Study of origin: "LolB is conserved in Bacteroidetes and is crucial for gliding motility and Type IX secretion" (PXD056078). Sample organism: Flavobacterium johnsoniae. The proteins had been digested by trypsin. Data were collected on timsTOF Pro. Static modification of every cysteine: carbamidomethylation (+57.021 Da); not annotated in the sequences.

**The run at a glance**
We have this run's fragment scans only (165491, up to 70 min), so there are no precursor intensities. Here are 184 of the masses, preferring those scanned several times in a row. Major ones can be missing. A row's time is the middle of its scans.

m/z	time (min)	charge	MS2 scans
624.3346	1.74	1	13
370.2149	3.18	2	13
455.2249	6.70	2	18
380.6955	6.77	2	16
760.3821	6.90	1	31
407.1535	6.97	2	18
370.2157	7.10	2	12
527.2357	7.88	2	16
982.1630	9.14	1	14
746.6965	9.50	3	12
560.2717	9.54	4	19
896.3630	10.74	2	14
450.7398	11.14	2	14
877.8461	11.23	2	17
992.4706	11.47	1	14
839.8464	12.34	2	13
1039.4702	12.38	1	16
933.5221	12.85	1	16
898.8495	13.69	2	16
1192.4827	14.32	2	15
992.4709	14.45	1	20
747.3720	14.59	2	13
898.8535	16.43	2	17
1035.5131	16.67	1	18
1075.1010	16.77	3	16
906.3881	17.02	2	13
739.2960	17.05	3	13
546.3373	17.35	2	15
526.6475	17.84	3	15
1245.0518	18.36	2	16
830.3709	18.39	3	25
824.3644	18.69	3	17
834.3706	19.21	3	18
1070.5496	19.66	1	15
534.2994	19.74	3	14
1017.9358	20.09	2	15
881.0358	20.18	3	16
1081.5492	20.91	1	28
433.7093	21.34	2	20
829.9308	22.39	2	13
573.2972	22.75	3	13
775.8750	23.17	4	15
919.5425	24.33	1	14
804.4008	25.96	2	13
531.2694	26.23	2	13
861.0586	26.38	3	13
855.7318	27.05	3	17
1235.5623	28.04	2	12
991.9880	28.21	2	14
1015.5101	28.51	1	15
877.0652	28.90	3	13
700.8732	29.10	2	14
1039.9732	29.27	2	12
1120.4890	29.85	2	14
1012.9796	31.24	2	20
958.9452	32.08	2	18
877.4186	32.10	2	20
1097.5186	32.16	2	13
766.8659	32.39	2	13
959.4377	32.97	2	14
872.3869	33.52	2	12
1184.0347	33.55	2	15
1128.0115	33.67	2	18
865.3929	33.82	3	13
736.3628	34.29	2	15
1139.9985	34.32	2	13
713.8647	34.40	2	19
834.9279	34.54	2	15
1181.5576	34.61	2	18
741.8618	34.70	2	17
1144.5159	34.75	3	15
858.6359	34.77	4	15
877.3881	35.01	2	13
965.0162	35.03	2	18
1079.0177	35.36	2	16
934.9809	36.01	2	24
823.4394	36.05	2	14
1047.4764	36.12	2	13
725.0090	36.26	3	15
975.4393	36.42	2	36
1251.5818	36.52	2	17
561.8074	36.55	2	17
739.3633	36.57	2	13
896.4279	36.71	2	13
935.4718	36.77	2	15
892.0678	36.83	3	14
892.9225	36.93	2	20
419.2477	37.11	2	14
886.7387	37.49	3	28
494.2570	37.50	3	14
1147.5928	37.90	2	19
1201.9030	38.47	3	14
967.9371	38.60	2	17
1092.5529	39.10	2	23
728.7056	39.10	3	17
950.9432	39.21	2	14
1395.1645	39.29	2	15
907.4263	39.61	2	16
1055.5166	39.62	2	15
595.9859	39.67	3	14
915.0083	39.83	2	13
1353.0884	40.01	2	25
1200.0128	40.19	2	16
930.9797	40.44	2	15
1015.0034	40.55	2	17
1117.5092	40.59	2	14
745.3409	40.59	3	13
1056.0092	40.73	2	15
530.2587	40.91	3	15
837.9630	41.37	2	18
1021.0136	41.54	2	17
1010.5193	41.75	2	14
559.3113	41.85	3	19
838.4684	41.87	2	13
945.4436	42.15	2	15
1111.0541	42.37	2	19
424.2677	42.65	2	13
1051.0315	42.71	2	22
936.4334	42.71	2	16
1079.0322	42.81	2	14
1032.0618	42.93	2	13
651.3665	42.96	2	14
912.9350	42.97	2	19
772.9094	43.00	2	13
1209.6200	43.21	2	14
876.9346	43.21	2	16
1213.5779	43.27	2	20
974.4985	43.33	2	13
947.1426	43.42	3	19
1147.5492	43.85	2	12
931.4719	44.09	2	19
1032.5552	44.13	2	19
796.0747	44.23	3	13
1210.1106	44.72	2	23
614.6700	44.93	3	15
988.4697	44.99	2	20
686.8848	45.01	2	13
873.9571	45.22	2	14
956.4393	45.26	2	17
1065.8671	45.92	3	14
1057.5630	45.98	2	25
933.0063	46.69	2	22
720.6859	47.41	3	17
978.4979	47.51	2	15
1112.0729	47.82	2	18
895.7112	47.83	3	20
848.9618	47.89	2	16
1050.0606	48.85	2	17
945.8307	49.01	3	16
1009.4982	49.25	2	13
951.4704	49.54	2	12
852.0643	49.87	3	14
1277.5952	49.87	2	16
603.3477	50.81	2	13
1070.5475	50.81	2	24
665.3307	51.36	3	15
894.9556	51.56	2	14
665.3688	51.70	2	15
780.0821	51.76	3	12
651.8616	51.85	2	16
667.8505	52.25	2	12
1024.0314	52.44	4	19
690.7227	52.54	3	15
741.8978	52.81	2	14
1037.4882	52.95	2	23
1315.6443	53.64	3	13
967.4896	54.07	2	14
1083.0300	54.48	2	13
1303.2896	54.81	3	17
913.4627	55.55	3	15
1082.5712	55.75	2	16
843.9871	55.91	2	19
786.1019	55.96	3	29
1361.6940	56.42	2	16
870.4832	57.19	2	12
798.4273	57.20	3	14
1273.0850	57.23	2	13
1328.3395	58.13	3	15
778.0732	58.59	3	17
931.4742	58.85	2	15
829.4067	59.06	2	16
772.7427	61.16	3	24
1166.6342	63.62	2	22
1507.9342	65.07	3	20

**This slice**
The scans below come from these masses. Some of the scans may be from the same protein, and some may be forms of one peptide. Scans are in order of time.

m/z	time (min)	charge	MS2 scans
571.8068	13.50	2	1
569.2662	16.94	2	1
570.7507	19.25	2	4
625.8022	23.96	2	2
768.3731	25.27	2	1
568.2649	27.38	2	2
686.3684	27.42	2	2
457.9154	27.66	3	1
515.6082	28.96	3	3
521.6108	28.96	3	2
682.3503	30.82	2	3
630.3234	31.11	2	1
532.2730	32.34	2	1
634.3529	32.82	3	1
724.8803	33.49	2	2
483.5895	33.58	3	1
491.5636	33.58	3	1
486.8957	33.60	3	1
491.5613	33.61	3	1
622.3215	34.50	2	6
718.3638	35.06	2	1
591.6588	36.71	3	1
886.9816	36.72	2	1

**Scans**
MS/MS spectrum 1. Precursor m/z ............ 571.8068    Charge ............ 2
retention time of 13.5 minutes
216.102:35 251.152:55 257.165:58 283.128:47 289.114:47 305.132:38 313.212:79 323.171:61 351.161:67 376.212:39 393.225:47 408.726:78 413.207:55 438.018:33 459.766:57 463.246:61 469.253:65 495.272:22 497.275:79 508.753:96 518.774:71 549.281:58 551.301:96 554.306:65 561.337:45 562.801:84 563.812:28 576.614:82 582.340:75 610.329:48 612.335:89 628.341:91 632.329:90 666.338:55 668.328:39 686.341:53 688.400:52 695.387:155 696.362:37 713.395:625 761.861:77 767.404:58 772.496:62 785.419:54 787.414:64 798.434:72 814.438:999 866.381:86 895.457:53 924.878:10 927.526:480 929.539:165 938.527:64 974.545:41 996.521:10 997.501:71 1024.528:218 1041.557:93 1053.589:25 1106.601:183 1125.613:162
Sequence: TNITSIHTQK
Assignment confidence: good
Competing matches: none
Peaks accounted for: 216.10 (b2), 251.15 (internal IH), 376.21 (y3), 413.21 (b4-NH3), 495.27 (y4-H2O), 562.80 (p-H2O++), 612.34 (b6-H2O), 695.39 (y6-H2O), 696.36 (y6-NH3), 713.40 (y6), 767.40 (b7), 814.44 (y7), 927.53 (y8), 996.52 (b9), 1024.53 (y9-NH3), 1041.56 (y9)

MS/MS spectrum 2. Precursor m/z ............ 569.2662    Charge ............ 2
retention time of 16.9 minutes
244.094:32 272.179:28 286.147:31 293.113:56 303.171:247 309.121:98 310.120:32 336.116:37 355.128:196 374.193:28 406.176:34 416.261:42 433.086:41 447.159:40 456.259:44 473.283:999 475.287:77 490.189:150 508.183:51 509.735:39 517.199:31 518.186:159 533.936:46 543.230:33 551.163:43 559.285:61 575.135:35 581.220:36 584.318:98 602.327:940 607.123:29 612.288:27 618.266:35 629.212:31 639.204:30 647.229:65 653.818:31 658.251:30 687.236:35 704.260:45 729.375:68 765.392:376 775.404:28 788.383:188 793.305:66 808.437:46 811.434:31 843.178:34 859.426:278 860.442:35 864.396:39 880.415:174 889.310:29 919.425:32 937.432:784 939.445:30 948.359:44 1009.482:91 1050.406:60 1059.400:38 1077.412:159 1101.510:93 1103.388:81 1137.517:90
Sequence: EAGDYEGLQR
Assignment confidence: firm
Competing matches: none
Peaks accounted for: 244.09 (internal AGD), 286.15 (y2-NH3), 293.11 (internal YE), 336.12 (internal GDY), 355.13 (b4-H2O), 374.19 (y6-H2O++), 416.26 (y3), 456.26 (y4-NH3), 473.28 (y4), 518.19 (b5-H2O), 584.32 (y5-H2O), 602.33 (y5), 647.23 (b6-H2O), 704.26 (b7-H2O), 765.39 (y6), 880.42 (y7), 919.43 (y8-H2O), 937.43 (y8), 1137.52 (p)

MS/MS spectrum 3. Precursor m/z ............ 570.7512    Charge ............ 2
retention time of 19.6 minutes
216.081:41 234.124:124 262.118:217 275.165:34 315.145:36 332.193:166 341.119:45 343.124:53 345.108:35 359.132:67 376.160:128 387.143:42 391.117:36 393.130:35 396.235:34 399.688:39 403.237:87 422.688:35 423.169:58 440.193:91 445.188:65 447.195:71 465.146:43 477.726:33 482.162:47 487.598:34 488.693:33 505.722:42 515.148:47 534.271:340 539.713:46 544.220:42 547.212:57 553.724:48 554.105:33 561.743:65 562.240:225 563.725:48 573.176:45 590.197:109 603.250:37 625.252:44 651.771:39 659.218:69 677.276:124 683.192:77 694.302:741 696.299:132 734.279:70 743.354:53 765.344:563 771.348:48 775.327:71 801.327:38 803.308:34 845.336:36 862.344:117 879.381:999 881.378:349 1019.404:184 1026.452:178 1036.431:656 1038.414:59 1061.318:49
Sequence: NFNACMAGAGK
Assignment confidence: firm
Competing matches: none
Peaks accounted for: 234.12 (a2), 262.12 (b2), 332.19 (y4), 359.13 (b3-NH3), 376.16 (b3), 403.24 (y5), 440.19 (y9++), 447.20 (b4), 534.27 (y6), 561.74 (p-H2O++), 562.24 (p-NH3++), 590.20 (b5-NH3), 677.28 (y7-NH3), 694.30 (y7), 765.34 (y8), 862.34 (y9-NH3), 879.38 (y9), 1026.45 (y10)

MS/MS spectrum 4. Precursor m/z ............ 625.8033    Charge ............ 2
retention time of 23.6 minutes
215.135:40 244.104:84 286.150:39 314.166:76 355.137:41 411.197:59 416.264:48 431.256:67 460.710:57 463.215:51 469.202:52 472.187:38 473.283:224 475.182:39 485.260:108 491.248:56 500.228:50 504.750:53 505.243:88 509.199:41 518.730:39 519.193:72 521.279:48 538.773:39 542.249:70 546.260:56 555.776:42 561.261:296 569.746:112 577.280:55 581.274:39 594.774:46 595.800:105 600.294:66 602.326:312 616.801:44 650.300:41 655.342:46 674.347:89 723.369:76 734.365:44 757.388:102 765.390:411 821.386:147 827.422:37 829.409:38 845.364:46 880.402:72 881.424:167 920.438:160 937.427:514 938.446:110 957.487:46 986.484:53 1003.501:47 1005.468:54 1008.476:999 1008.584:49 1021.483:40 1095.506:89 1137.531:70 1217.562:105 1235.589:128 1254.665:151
Against scan 2, this peptide measures about 113.07 Da heavier. Recurring here: that scan's y3, y4, y5, y6, y7 and y8.
Sequence: LEAGDYEGLQR
Assignment confidence: firm
Competing matches: none
Peaks accounted for: 215.14 (a2), 286.15 (y2-NH3), 314.17 (b3), 416.26 (y3), 460.71 (y8-NH3++), 473.28 (y4), 504.75 (y9++), 602.33 (y5), 616.80 (p-H2O++), 765.39 (y6), 880.40 (y7), 937.43 (y8), 1008.48 (y9), 1137.53 (y10)

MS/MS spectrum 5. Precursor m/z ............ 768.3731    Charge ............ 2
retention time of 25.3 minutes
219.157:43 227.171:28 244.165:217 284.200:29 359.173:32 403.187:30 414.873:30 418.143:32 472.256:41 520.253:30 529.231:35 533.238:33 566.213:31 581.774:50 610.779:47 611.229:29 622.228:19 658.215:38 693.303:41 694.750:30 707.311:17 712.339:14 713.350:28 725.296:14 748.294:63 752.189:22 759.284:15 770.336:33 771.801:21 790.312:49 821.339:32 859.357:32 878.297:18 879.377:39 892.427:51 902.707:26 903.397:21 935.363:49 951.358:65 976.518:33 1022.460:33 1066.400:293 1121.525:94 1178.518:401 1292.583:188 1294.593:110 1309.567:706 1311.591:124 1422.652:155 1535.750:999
Sequence: IIMGGGDEEFKDPK
Assignment confidence: firm
Competing matches: none
Peaks accounted for: 227.17 (b2), 244.17 (y2), 359.17 (internal IMGG), 472.26 (b5), 892.43 (y7), 1121.53 (y10), 1178.52 (y11), 1292.58 (b12), 1309.57 (y12), 1422.65 (y13)

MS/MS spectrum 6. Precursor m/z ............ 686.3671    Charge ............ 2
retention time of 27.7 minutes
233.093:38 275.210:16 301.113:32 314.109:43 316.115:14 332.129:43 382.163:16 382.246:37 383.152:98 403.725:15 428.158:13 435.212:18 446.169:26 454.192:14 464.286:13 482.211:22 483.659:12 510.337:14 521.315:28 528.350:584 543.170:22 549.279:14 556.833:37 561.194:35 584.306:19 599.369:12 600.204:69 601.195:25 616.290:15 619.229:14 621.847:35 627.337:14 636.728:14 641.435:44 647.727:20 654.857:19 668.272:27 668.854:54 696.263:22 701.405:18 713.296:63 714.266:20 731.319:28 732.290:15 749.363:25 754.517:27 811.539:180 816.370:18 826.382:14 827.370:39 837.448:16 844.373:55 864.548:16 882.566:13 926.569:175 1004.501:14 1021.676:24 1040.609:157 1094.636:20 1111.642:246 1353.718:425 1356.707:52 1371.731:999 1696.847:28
Sequence: EMANN[Deamidated]GLIPGVKK
Assignment confidence: firm
Competing matches: none
Peaks accounted for: 233.09 (a2), 275.21 (y2), 301.11 (internal ANN[Deamidated]), 332.13 (b3), 382.25 (internal PGVK), 428.16 (b4-H2O), 446.17 (b4), 528.35 (y5), 561.19 (b5), 600.20 (b6-H2O), 601.20 (b6-NH3), 621.85 (y12++), 641.44 (y6), 713.30 (b7-H2O), 714.27 (b7-NH3), 754.52 (y7), 811.54 (y8), 826.38 (b8-H2O), 827.37 (b8-NH3), 926.57 (y9), 1040.61 (y10), 1094.64 (y11-NH3), 1111.64 (y11), 1371.73 (p)

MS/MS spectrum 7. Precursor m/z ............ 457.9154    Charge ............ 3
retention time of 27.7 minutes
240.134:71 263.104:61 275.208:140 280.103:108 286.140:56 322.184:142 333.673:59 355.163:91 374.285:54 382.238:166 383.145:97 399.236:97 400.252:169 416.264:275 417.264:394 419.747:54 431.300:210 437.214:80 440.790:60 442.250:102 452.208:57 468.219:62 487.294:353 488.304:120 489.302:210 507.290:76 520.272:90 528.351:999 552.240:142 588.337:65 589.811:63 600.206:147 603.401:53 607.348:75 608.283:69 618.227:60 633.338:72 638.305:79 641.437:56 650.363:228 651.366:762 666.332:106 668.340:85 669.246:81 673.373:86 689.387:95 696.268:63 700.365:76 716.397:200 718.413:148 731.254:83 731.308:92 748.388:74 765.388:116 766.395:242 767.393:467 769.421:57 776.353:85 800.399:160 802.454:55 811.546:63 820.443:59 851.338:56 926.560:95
The same neutral mass as scan 6, in a different charge state and at about the same time. Recurring here: scan 6's y2, y5, y6, y8 and y9.
Sequence: EMANN[Deamidated]GLIPGVKK
Assignment confidence: good
Competing matches: EMAN[Deamidated]NGLIPGVKK - speculative
These differ only in where the modification sits.
Peaks accounted for, taking the likeliest candidate: 275.21 (y2), 286.14 (internal N[Deamidated]GL), 431.30 (y4), 528.35 (y5), 600.21 (b6-H2O), 618.23 (b6), 641.44 (y6), 731.31 (b7), 811.55 (y8), 926.56 (y9)

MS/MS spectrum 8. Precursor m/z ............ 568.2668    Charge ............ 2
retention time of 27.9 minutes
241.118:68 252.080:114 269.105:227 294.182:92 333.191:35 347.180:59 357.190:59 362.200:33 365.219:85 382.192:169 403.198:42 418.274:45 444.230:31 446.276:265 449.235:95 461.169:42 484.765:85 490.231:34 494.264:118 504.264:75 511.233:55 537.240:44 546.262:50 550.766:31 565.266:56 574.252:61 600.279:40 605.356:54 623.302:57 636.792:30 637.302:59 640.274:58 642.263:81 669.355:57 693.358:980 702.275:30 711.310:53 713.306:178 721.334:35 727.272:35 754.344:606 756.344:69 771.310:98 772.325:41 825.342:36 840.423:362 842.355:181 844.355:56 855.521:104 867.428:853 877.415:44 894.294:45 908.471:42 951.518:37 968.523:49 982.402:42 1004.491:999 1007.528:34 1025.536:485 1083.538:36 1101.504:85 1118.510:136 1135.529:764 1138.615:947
Sequence: MHIMEEAFK
Assignment confidence: firm
Competing matches: none
Peaks accounted for: 269.11 (b2), 294.18 (y2), 365.22 (y3), 382.19 (b3), 461.17 (internal MEEA), 494.26 (y4), 511.23 (internal HIME), 623.30 (y5), 642.26 (b5), 754.34 (y6), 771.31 (b6), 842.36 (b7), 867.43 (y7), 1004.49 (y8), 1135.53 (p)

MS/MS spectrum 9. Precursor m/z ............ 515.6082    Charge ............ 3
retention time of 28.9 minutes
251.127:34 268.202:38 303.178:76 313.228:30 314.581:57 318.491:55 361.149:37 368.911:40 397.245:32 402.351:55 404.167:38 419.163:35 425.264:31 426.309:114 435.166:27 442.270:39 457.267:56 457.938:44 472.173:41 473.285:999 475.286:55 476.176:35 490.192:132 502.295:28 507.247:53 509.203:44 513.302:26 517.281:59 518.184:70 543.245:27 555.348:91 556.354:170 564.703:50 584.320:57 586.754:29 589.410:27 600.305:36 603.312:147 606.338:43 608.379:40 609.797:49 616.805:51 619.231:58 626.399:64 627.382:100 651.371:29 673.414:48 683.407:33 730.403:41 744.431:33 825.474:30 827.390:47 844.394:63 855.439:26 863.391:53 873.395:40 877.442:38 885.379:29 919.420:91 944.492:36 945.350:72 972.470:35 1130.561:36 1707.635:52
Sequence: KALLEAGDYE[Dehydrated]GLQR
Assignment confidence: fair
Competing matches: KALLEAGD[Dehydrated]YEGLQR - speculative
These differ only in where the modification sits.
Peaks accounted for, taking the likeliest candidate: 303.18 (y2), 313.23 (b3), 426.31 (b4), 473.29 (y4), 555.35 (b5), 584.32 (y5), 608.38 (b6-H2O), 616.81 (y11++), 626.40 (b6), 683.41 (b7), 844.39 (y7-H2O), 919.42 (y8), 972.47 (y9-H2O)

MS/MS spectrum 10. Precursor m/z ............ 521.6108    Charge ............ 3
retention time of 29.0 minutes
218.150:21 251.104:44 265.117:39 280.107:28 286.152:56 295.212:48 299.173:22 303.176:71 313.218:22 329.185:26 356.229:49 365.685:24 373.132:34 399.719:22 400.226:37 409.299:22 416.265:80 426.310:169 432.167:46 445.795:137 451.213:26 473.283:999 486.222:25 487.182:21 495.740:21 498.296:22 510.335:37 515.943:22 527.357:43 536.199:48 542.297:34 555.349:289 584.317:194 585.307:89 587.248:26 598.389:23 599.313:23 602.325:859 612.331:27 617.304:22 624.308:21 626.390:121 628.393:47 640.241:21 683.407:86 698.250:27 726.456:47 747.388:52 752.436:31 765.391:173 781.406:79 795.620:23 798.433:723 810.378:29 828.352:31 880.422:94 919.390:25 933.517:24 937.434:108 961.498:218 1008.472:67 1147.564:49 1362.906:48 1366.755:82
Compared with scan 4, this peptide measures about 312.22 Da heavier. The peaks in common include scan 4's y3, y4, y5, y6, y7, y8 and y9. Shifted by that mass: that scan's b3 to 626.39 (b6 here).
Sequence: KALLEAGDYEGLQR
Assignment confidence: firm
Competing matches: none
Peaks accounted for: 286.15 (y2-NH3), 295.21 (b3-H2O), 299.17 (internal GLQ), 303.18 (y2), 313.22 (b3), 373.13 (internal EAGD), 399.72 (b8++), 416.27 (y3), 426.31 (b4), 473.28 (y4), 495.74 (y9-H2O++), 515.94 (p-NH3+++), 527.36 (a5), 555.35 (b5), 584.32 (y5-H2O), 585.31 (y5-NH3), 598.39 (a6), 602.33 (y5), 626.39 (b6), 683.41 (b7), 747.39 (y6-H2O), 765.39 (y6), 781.41 (b8-NH3), 798.43 (b8), 880.42 (y7), 937.43 (y8), 961.50 (b9), 1008.47 (y9), 1147.56 (b11)

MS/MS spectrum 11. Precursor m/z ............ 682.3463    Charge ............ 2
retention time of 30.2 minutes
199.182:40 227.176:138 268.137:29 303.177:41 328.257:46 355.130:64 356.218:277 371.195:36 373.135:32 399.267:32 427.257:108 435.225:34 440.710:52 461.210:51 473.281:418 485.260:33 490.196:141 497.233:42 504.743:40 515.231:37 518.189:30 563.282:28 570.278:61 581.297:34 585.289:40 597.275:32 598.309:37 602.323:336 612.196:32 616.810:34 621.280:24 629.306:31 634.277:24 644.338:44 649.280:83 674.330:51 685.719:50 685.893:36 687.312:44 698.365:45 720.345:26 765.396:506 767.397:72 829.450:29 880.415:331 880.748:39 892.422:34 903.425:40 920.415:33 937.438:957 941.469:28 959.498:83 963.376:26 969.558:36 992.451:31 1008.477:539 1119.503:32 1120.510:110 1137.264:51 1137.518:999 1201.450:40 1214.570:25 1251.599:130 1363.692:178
Against scan 4, the neutral mass is about 113.09 Da heavier. Recurring here: that scan's y4, y5, y6, y7, y8, y9, y9++ and y10. Moved by the same mass: scan 4's b3 to 427.26 (b4 here).
Sequence: LLEAGDYEGLQR
Assignment confidence: firm
Competing matches: none
Peaks accounted for: 199.18 (a2), 227.18 (b2), 303.18 (y2), 356.22 (b3), 371.20 (internal LEAG), 373.14 (internal EAGD), 427.26 (b4), 440.71 (y7++), 473.28 (y4), 504.74 (y9++), 581.30 (b6-H2O), 602.32 (y5), 765.40 (y6), 880.42 (y7), 920.42 (y8-NH3), 937.44 (y8), 1008.48 (y9), 1119.50 (y10-H2O), 1137.52 (y10), 1363.69 (p)

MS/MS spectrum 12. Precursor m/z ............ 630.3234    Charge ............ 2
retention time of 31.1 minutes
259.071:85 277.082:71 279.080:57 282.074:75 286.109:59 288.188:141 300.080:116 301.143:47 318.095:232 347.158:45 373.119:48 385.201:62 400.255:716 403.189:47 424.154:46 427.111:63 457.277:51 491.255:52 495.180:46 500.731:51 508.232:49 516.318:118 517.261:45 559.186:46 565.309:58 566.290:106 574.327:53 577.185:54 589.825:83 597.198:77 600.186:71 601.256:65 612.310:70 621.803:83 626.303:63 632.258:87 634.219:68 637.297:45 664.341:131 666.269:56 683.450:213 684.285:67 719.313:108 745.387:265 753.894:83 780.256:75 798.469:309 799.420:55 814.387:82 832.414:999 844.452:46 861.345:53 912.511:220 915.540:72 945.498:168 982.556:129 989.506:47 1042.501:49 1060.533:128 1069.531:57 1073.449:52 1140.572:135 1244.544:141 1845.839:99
Sequence: EM[Oxidation]ANN[Deamidated]GLIPGVK
Assignment confidence: firm
Competing matches: none
Peaks accounted for: 259.07 (b2-H2O), 277.08 (b2), 400.26 (y4), 559.19 (b5-H2O), 577.19 (b5), 621.80 (p-NH3++), 634.22 (b6), 683.45 (y7), 798.47 (y8), 912.51 (y9)

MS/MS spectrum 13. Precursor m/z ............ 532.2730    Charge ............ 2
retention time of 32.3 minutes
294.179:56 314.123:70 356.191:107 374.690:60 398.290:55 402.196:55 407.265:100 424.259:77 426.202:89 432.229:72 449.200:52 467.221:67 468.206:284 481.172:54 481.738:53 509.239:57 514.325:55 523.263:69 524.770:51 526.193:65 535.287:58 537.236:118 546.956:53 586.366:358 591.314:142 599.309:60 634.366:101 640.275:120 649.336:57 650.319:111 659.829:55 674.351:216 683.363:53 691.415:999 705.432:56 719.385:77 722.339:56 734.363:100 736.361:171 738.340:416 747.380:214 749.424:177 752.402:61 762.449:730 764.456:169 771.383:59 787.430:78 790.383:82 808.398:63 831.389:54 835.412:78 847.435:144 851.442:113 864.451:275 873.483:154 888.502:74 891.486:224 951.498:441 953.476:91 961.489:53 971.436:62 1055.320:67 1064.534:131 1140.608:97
Sequence: GDEAGNLIFK
Assignment confidence: firm
Competing matches: none
Peaks accounted for: 294.18 (y2), 356.19 (internal AGNL), 407.27 (y3), 523.26 (p-H2O++), 526.19 (b6-H2O), 691.42 (y6), 762.45 (y7), 873.48 (y8-H2O), 891.49 (y8)

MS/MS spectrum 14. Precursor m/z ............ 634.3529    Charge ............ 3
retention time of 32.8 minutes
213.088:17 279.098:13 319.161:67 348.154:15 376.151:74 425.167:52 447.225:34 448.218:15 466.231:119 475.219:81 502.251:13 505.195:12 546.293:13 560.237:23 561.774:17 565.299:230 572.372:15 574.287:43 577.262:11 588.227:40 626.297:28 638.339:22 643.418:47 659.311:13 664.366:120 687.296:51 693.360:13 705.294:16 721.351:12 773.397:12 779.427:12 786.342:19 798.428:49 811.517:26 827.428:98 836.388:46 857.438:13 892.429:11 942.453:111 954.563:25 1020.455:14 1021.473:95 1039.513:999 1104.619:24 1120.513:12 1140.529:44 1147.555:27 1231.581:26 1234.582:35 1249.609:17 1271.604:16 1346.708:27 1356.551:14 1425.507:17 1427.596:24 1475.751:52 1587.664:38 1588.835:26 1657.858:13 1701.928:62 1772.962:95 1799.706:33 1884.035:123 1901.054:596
Against scan 10, the neutral mass is about 338.23 Da heavier. Recurring here: that scan's b8 and b11. Shifted by that mass: scan 10's y4 to 811.52 (y7 here), y9 to 1346.71 (y12 here).
Sequence: KALLEAGDYEGLQRLPK
Assignment confidence: good
Competing matches: none
Peaks accounted for: 574.29 (b11++), 638.34 (y11++), 798.43 (b8), 811.52 (y7), 1147.56 (b11), 1346.71 (y12), 1475.75 (y13), 1588.84 (y14), 1701.93 (y15), 1772.96 (y16), 1901.05 (p)

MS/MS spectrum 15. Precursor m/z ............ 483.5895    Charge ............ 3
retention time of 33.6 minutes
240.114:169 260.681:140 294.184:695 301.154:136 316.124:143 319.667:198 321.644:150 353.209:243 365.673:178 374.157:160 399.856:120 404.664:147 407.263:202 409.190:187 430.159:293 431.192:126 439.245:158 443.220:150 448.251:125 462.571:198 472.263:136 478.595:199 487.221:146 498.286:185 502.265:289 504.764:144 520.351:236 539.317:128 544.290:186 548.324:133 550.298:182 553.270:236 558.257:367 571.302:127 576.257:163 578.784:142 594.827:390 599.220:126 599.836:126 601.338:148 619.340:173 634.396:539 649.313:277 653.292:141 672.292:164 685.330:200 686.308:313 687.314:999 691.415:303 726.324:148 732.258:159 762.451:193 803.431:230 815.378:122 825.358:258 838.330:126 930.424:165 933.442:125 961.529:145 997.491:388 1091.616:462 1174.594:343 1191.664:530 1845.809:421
Compared with scan 13, the neutral mass is about 385.22 Da heavier. The peaks in common include scan 13's y2, y3, y6 and y7.
Sequence: AWKGDEAGNLIFK
Assignment confidence: firm
Competing matches: none
Peaks accounted for: 240.11 (b2-H2O), 260.68 (y4++), 294.18 (y2), 301.15 (internal KGD), 407.26 (y3), 520.35 (y4), 558.26 (b5), 634.40 (y5), 687.31 (b6), 691.42 (y6), 762.45 (y7), 815.38 (b8), 1174.59 (y11-NH3)

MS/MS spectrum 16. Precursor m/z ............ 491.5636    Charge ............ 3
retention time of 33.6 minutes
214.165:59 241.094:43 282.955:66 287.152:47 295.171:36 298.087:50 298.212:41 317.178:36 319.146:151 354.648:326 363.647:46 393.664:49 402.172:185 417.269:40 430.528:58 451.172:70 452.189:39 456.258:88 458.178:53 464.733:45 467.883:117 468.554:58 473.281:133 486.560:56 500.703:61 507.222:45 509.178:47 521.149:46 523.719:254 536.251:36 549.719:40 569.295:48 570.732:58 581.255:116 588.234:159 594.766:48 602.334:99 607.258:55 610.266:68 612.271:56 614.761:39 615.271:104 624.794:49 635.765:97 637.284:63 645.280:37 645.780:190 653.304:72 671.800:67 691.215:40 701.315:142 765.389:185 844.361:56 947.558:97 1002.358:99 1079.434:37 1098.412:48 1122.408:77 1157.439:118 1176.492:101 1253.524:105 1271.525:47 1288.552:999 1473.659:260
Relative to scan 10, the neutral mass is about 90.14 Da lighter. Recurring here: scan 10's y4, y5 and y6.
Sequence: ALLEAGDYEGLQR with a potassium ion in place of a proton (+37.956 Da) (unlocalised)
Assignment confidence: good
Competing matches: none
Peaks accounted for: 298.21 (b3), 451.17 (y7-NH3++), 456.26 (y4-NH3), 467.88 (y12+++), 473.28 (y4), 523.72 (y9++), 588.23 (y10++), 602.33 (y5), 635.77 (y11-H2O++), 701.32 (y12++), 765.39 (y6), 1271.53 (y11-NH3), 1288.55 (y11)

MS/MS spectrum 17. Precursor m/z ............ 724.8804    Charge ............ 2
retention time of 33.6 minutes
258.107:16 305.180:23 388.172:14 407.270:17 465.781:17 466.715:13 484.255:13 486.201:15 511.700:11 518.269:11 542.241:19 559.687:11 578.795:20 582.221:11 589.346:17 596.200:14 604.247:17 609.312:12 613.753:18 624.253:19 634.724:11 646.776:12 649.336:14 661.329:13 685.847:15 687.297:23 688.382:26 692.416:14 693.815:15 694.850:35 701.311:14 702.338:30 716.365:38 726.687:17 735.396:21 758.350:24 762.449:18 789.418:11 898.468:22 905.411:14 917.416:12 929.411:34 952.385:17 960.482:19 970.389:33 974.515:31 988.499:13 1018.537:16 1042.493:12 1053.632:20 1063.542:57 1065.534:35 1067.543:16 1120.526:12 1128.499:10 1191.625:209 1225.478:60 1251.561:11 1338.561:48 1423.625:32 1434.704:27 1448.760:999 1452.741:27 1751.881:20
Sequence: AWKGDEAGNLIFK
Assignment confidence: firm
Competing matches: none
Peaks accounted for: 407.27 (y3), 687.30 (b6), 716.37 (p-NH3++), 758.35 (b7), 762.45 (y7), 929.41 (b9), 988.50 (y9-H2O), 1042.49 (b10), 1063.54 (y10), 1191.63 (y11), 1448.76 (p)

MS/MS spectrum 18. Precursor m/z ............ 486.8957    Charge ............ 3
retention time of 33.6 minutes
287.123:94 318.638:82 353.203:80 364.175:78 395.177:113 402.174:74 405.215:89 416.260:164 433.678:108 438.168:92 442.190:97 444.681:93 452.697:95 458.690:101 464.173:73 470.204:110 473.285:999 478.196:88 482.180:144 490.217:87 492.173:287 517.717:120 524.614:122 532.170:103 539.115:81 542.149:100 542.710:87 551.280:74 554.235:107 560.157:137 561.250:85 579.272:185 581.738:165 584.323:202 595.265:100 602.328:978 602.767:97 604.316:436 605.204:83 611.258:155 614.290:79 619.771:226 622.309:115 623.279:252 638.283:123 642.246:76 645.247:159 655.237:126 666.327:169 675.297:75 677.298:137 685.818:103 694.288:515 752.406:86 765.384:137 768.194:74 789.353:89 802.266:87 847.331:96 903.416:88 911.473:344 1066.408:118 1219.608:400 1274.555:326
Against scan 16, the neutral mass is about 14.00 Da lighter. Recurring here: scan 16's y4, y5 and y6. Shifted by that mass: that scan's y11 to 1274.56.
Sequence: ALLEAGDYEGLQR with an aluminium ion in place of three protons (+23.958 Da) (unlocalised)
Assignment confidence: good
Competing matches: none
Peaks accounted for: 416.26 (y3), 452.70 (y7++), 473.29 (y4), 584.32 (y5-H2O), 602.33 (y5), 685.82 (y12-NH3++), 694.29 (b7), 765.38 (y6), 1274.56 (y11)

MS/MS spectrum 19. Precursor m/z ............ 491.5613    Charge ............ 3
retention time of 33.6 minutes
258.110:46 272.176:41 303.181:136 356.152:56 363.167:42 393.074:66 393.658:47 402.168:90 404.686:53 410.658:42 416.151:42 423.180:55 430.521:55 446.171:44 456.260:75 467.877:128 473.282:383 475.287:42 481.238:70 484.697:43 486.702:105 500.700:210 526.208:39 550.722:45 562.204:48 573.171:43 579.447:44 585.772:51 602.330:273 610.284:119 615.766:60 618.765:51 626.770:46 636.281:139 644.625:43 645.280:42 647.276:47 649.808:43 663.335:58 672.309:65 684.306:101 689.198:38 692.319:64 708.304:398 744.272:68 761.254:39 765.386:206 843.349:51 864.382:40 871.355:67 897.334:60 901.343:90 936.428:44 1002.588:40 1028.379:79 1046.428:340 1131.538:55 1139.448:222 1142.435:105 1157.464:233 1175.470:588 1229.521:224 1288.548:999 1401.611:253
Same precursor as scan 16 and at about the same time. A modification may sit on another residue here, which would move the fragments between the two sites. The peaks in common include scan 16's y4, y5, y6 and y11.
Sequence: ALLEAGDYEGLQR with a calcium ion in place of two protons (+37.947 Da) (unlocalised)
Assignment confidence: good
Competing matches: none
Peaks accounted for: 258.11 (internal EAG), 303.18 (y2), 456.26 (y4-NH3), 473.28 (y4), 602.33 (y5), 692.32 (y12-H2O++), 765.39 (y6), 871.36 (b8), 901.34 (y7-NH3), 1046.43 (y9), 1157.46 (y10-H2O), 1175.47 (y10), 1288.55 (y11), 1401.61 (y12)

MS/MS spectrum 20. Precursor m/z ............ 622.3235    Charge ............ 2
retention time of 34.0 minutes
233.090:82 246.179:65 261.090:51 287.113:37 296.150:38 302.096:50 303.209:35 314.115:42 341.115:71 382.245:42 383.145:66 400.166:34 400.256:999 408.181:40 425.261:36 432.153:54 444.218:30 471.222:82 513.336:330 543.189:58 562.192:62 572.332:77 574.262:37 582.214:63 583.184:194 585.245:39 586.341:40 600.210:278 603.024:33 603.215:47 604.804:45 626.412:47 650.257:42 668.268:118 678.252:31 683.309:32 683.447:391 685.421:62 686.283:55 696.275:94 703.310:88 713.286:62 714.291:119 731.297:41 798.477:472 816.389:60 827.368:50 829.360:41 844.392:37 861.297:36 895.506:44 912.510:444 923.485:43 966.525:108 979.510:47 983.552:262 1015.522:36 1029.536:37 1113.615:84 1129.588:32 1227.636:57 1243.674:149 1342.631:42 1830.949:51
Compared with scan 12, this peptide measures about 16.00 Da lighter. Shared peaks include scan 12's y4, y7, y8 and y9. Moved by the same mass: scan 12's b2 to 261.09.
Sequence: EMANN[Deamidated]GLIPGVK
Assignment confidence: firm
Competing matches: none
Peaks accounted for: 246.18 (y2), 261.09 (b2), 314.12 (b3-H2O), 382.25 (y4-H2O), 400.26 (y4), 432.15 (internal MANN[Deamidated]), 513.34 (y5), 543.19 (b5-H2O), 600.21 (b6-H2O), 626.41 (y6), 683.45 (y7), 703.31 (a7), 713.29 (b7-H2O), 731.30 (b7), 798.48 (y8), 816.39 (a8), 827.37 (b8-NH3), 844.39 (b8), 895.51 (y9-NH3), 912.51 (y9), 966.53 (y10-NH3), 983.55 (y10)

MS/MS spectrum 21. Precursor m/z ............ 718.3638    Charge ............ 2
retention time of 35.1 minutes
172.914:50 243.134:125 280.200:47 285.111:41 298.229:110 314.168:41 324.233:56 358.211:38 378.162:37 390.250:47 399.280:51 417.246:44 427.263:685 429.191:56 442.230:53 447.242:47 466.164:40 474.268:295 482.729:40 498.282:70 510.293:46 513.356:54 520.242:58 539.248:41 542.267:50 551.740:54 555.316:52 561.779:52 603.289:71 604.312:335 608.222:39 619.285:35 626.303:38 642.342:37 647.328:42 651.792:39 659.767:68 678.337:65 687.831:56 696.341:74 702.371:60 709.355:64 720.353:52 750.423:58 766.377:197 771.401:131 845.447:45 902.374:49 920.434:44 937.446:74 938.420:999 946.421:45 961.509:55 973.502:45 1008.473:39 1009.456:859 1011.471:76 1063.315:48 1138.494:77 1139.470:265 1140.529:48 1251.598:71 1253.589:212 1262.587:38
Sequence: ALLEAGDYEGLQ[Deamidated]R
Assignment confidence: good
Competing matches: none
Peaks accounted for: 243.13 (internal LE), 280.20 (b3-H2O), 417.25 (y3), 427.26 (b4), 474.27 (y4), 555.32 (b6), 626.30 (y11++), 709.36 (p-H2O++), 766.38 (y6), 938.42 (y8), 1009.46 (y9), 1138.49 (y10), 1251.60 (y11)

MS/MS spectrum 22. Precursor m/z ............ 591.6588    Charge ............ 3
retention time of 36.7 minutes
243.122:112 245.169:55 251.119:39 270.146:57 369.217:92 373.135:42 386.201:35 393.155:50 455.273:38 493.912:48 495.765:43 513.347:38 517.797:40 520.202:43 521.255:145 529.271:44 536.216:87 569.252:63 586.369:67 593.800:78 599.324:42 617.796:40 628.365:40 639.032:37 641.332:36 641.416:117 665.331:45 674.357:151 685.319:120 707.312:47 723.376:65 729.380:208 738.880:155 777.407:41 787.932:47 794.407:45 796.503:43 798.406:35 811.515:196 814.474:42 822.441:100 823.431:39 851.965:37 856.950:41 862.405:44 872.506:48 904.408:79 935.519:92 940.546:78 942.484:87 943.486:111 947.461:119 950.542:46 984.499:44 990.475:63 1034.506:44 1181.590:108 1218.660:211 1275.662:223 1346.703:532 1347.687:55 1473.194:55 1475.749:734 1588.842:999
Relative to scan 14, the neutral mass is about 128.08 Da lighter. Shared peaks include scan 14's y7, y12, y13 and y14.
Sequence: ALLEAGDYEGLQRLPK
Assignment confidence: firm
Competing matches: none
Peaks accounted for: 373.14 (internal EAGD), 455.27 (internal GLQR), 513.35 (y4), 641.42 (y5), 665.33 (y12-NH3++), 729.38 (y13-H2O++), 811.52 (y7), 940.55 (y8), 1218.66 (y10), 1275.66 (y11), 1346.70 (y12), 1475.75 (y13), 1588.84 (y14)

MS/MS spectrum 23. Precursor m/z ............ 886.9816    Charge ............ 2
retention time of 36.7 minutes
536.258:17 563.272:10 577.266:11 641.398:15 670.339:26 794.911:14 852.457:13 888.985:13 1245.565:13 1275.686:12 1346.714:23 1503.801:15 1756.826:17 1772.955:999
Sequence: ALLEAGDYEGLQRLPK
Assignment confidence: good
Competing matches: none
Peaks accounted for: 641.40 (y5), 670.34 (b7), 794.91 (y14++), 1275.69 (y11), 1346.71 (y12), 1772.96 (p)

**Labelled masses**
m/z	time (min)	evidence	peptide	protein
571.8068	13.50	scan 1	TNITSIHTQK	Glycine/D-amino acid oxidase (A0A1M5QL45)
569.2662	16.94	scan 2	EAGDYEGLQR	rpsN
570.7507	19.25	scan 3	NFNACMAGAGK	atoD
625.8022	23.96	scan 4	LEAGDYEGLQR	rpsN
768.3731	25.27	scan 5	IIMGGGDEEFKDPK	Glycine/D-amino acid oxidase (A0A1M5QL45)
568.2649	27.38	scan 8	MHIMEEAFK	atoD
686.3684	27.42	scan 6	EMANN[Deamidated]GLIPGVKK	rpsN
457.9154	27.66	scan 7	EMANN[Deamidated]GLIPGVKK (site uncertain)	rpsN
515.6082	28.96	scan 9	KALLEAGDYE[Dehydrated]GLQR (site uncertain)	rpsN
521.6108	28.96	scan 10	KALLEAGDYEGLQR	rpsN
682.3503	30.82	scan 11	LLEAGDYEGLQR	rpsN
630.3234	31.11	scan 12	EM[Oxidation]ANN[Deamidated]GLIPGVK	rpsN
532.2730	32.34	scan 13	GDEAGNLIFK	atoD
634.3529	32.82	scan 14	KALLEAGDYEGLQRLPK	rpsN
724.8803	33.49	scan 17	AWKGDEAGNLIFK	atoD
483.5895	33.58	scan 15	AWKGDEAGNLIFK	atoD
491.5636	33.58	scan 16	ALLEAGDYEGLQR, carrying a potassium ion in place of a proton (+37.956 Da) at an undetermined site	rpsN
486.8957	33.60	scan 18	ALLEAGDYEGLQR with an aluminium ion in place of three protons (+23.958 Da); the site is not settled	rpsN
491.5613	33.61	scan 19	ALLEAGDYEGLQR plus a calcium ion in place of two protons (+37.947 Da), site not determined	rpsN
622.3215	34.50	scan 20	EMANN[Deamidated]GLIPGVK	rpsN
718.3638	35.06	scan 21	ALLEAGDYEGLQ[Deamidated]R	rpsN
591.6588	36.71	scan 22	ALLEAGDYEGLQRLPK	rpsN
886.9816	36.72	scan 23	ALLEAGDYEGLQRLPK	rpsN

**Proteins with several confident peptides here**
- Scans 1 and 5: 2 peptides of Glycine/D-amino acid oxidase (SAMN05444388_10774, A0A1M5QL45). These scans cover residues 204-213 and 291-304 of its 399 residues.
- Scans 2, 4, 6, 7, 9, 10, 11, 12, 14, 16, 18, 19, 20, 21, 22 and 23: 9 peptides of Small ribosomal subunit protein uS14 (rpsN, A5FN08). These scans cover residues 25-41 and 74-86 of its 89 residues.
- Scans 3, 8, 13, 15 and 17: 4 peptides of 3-oxoacid CoA-transferase subunit A (atoD, Q8KRN8). These scans cover residues 141-149, 157-169 and 174-184 of its 233 residues.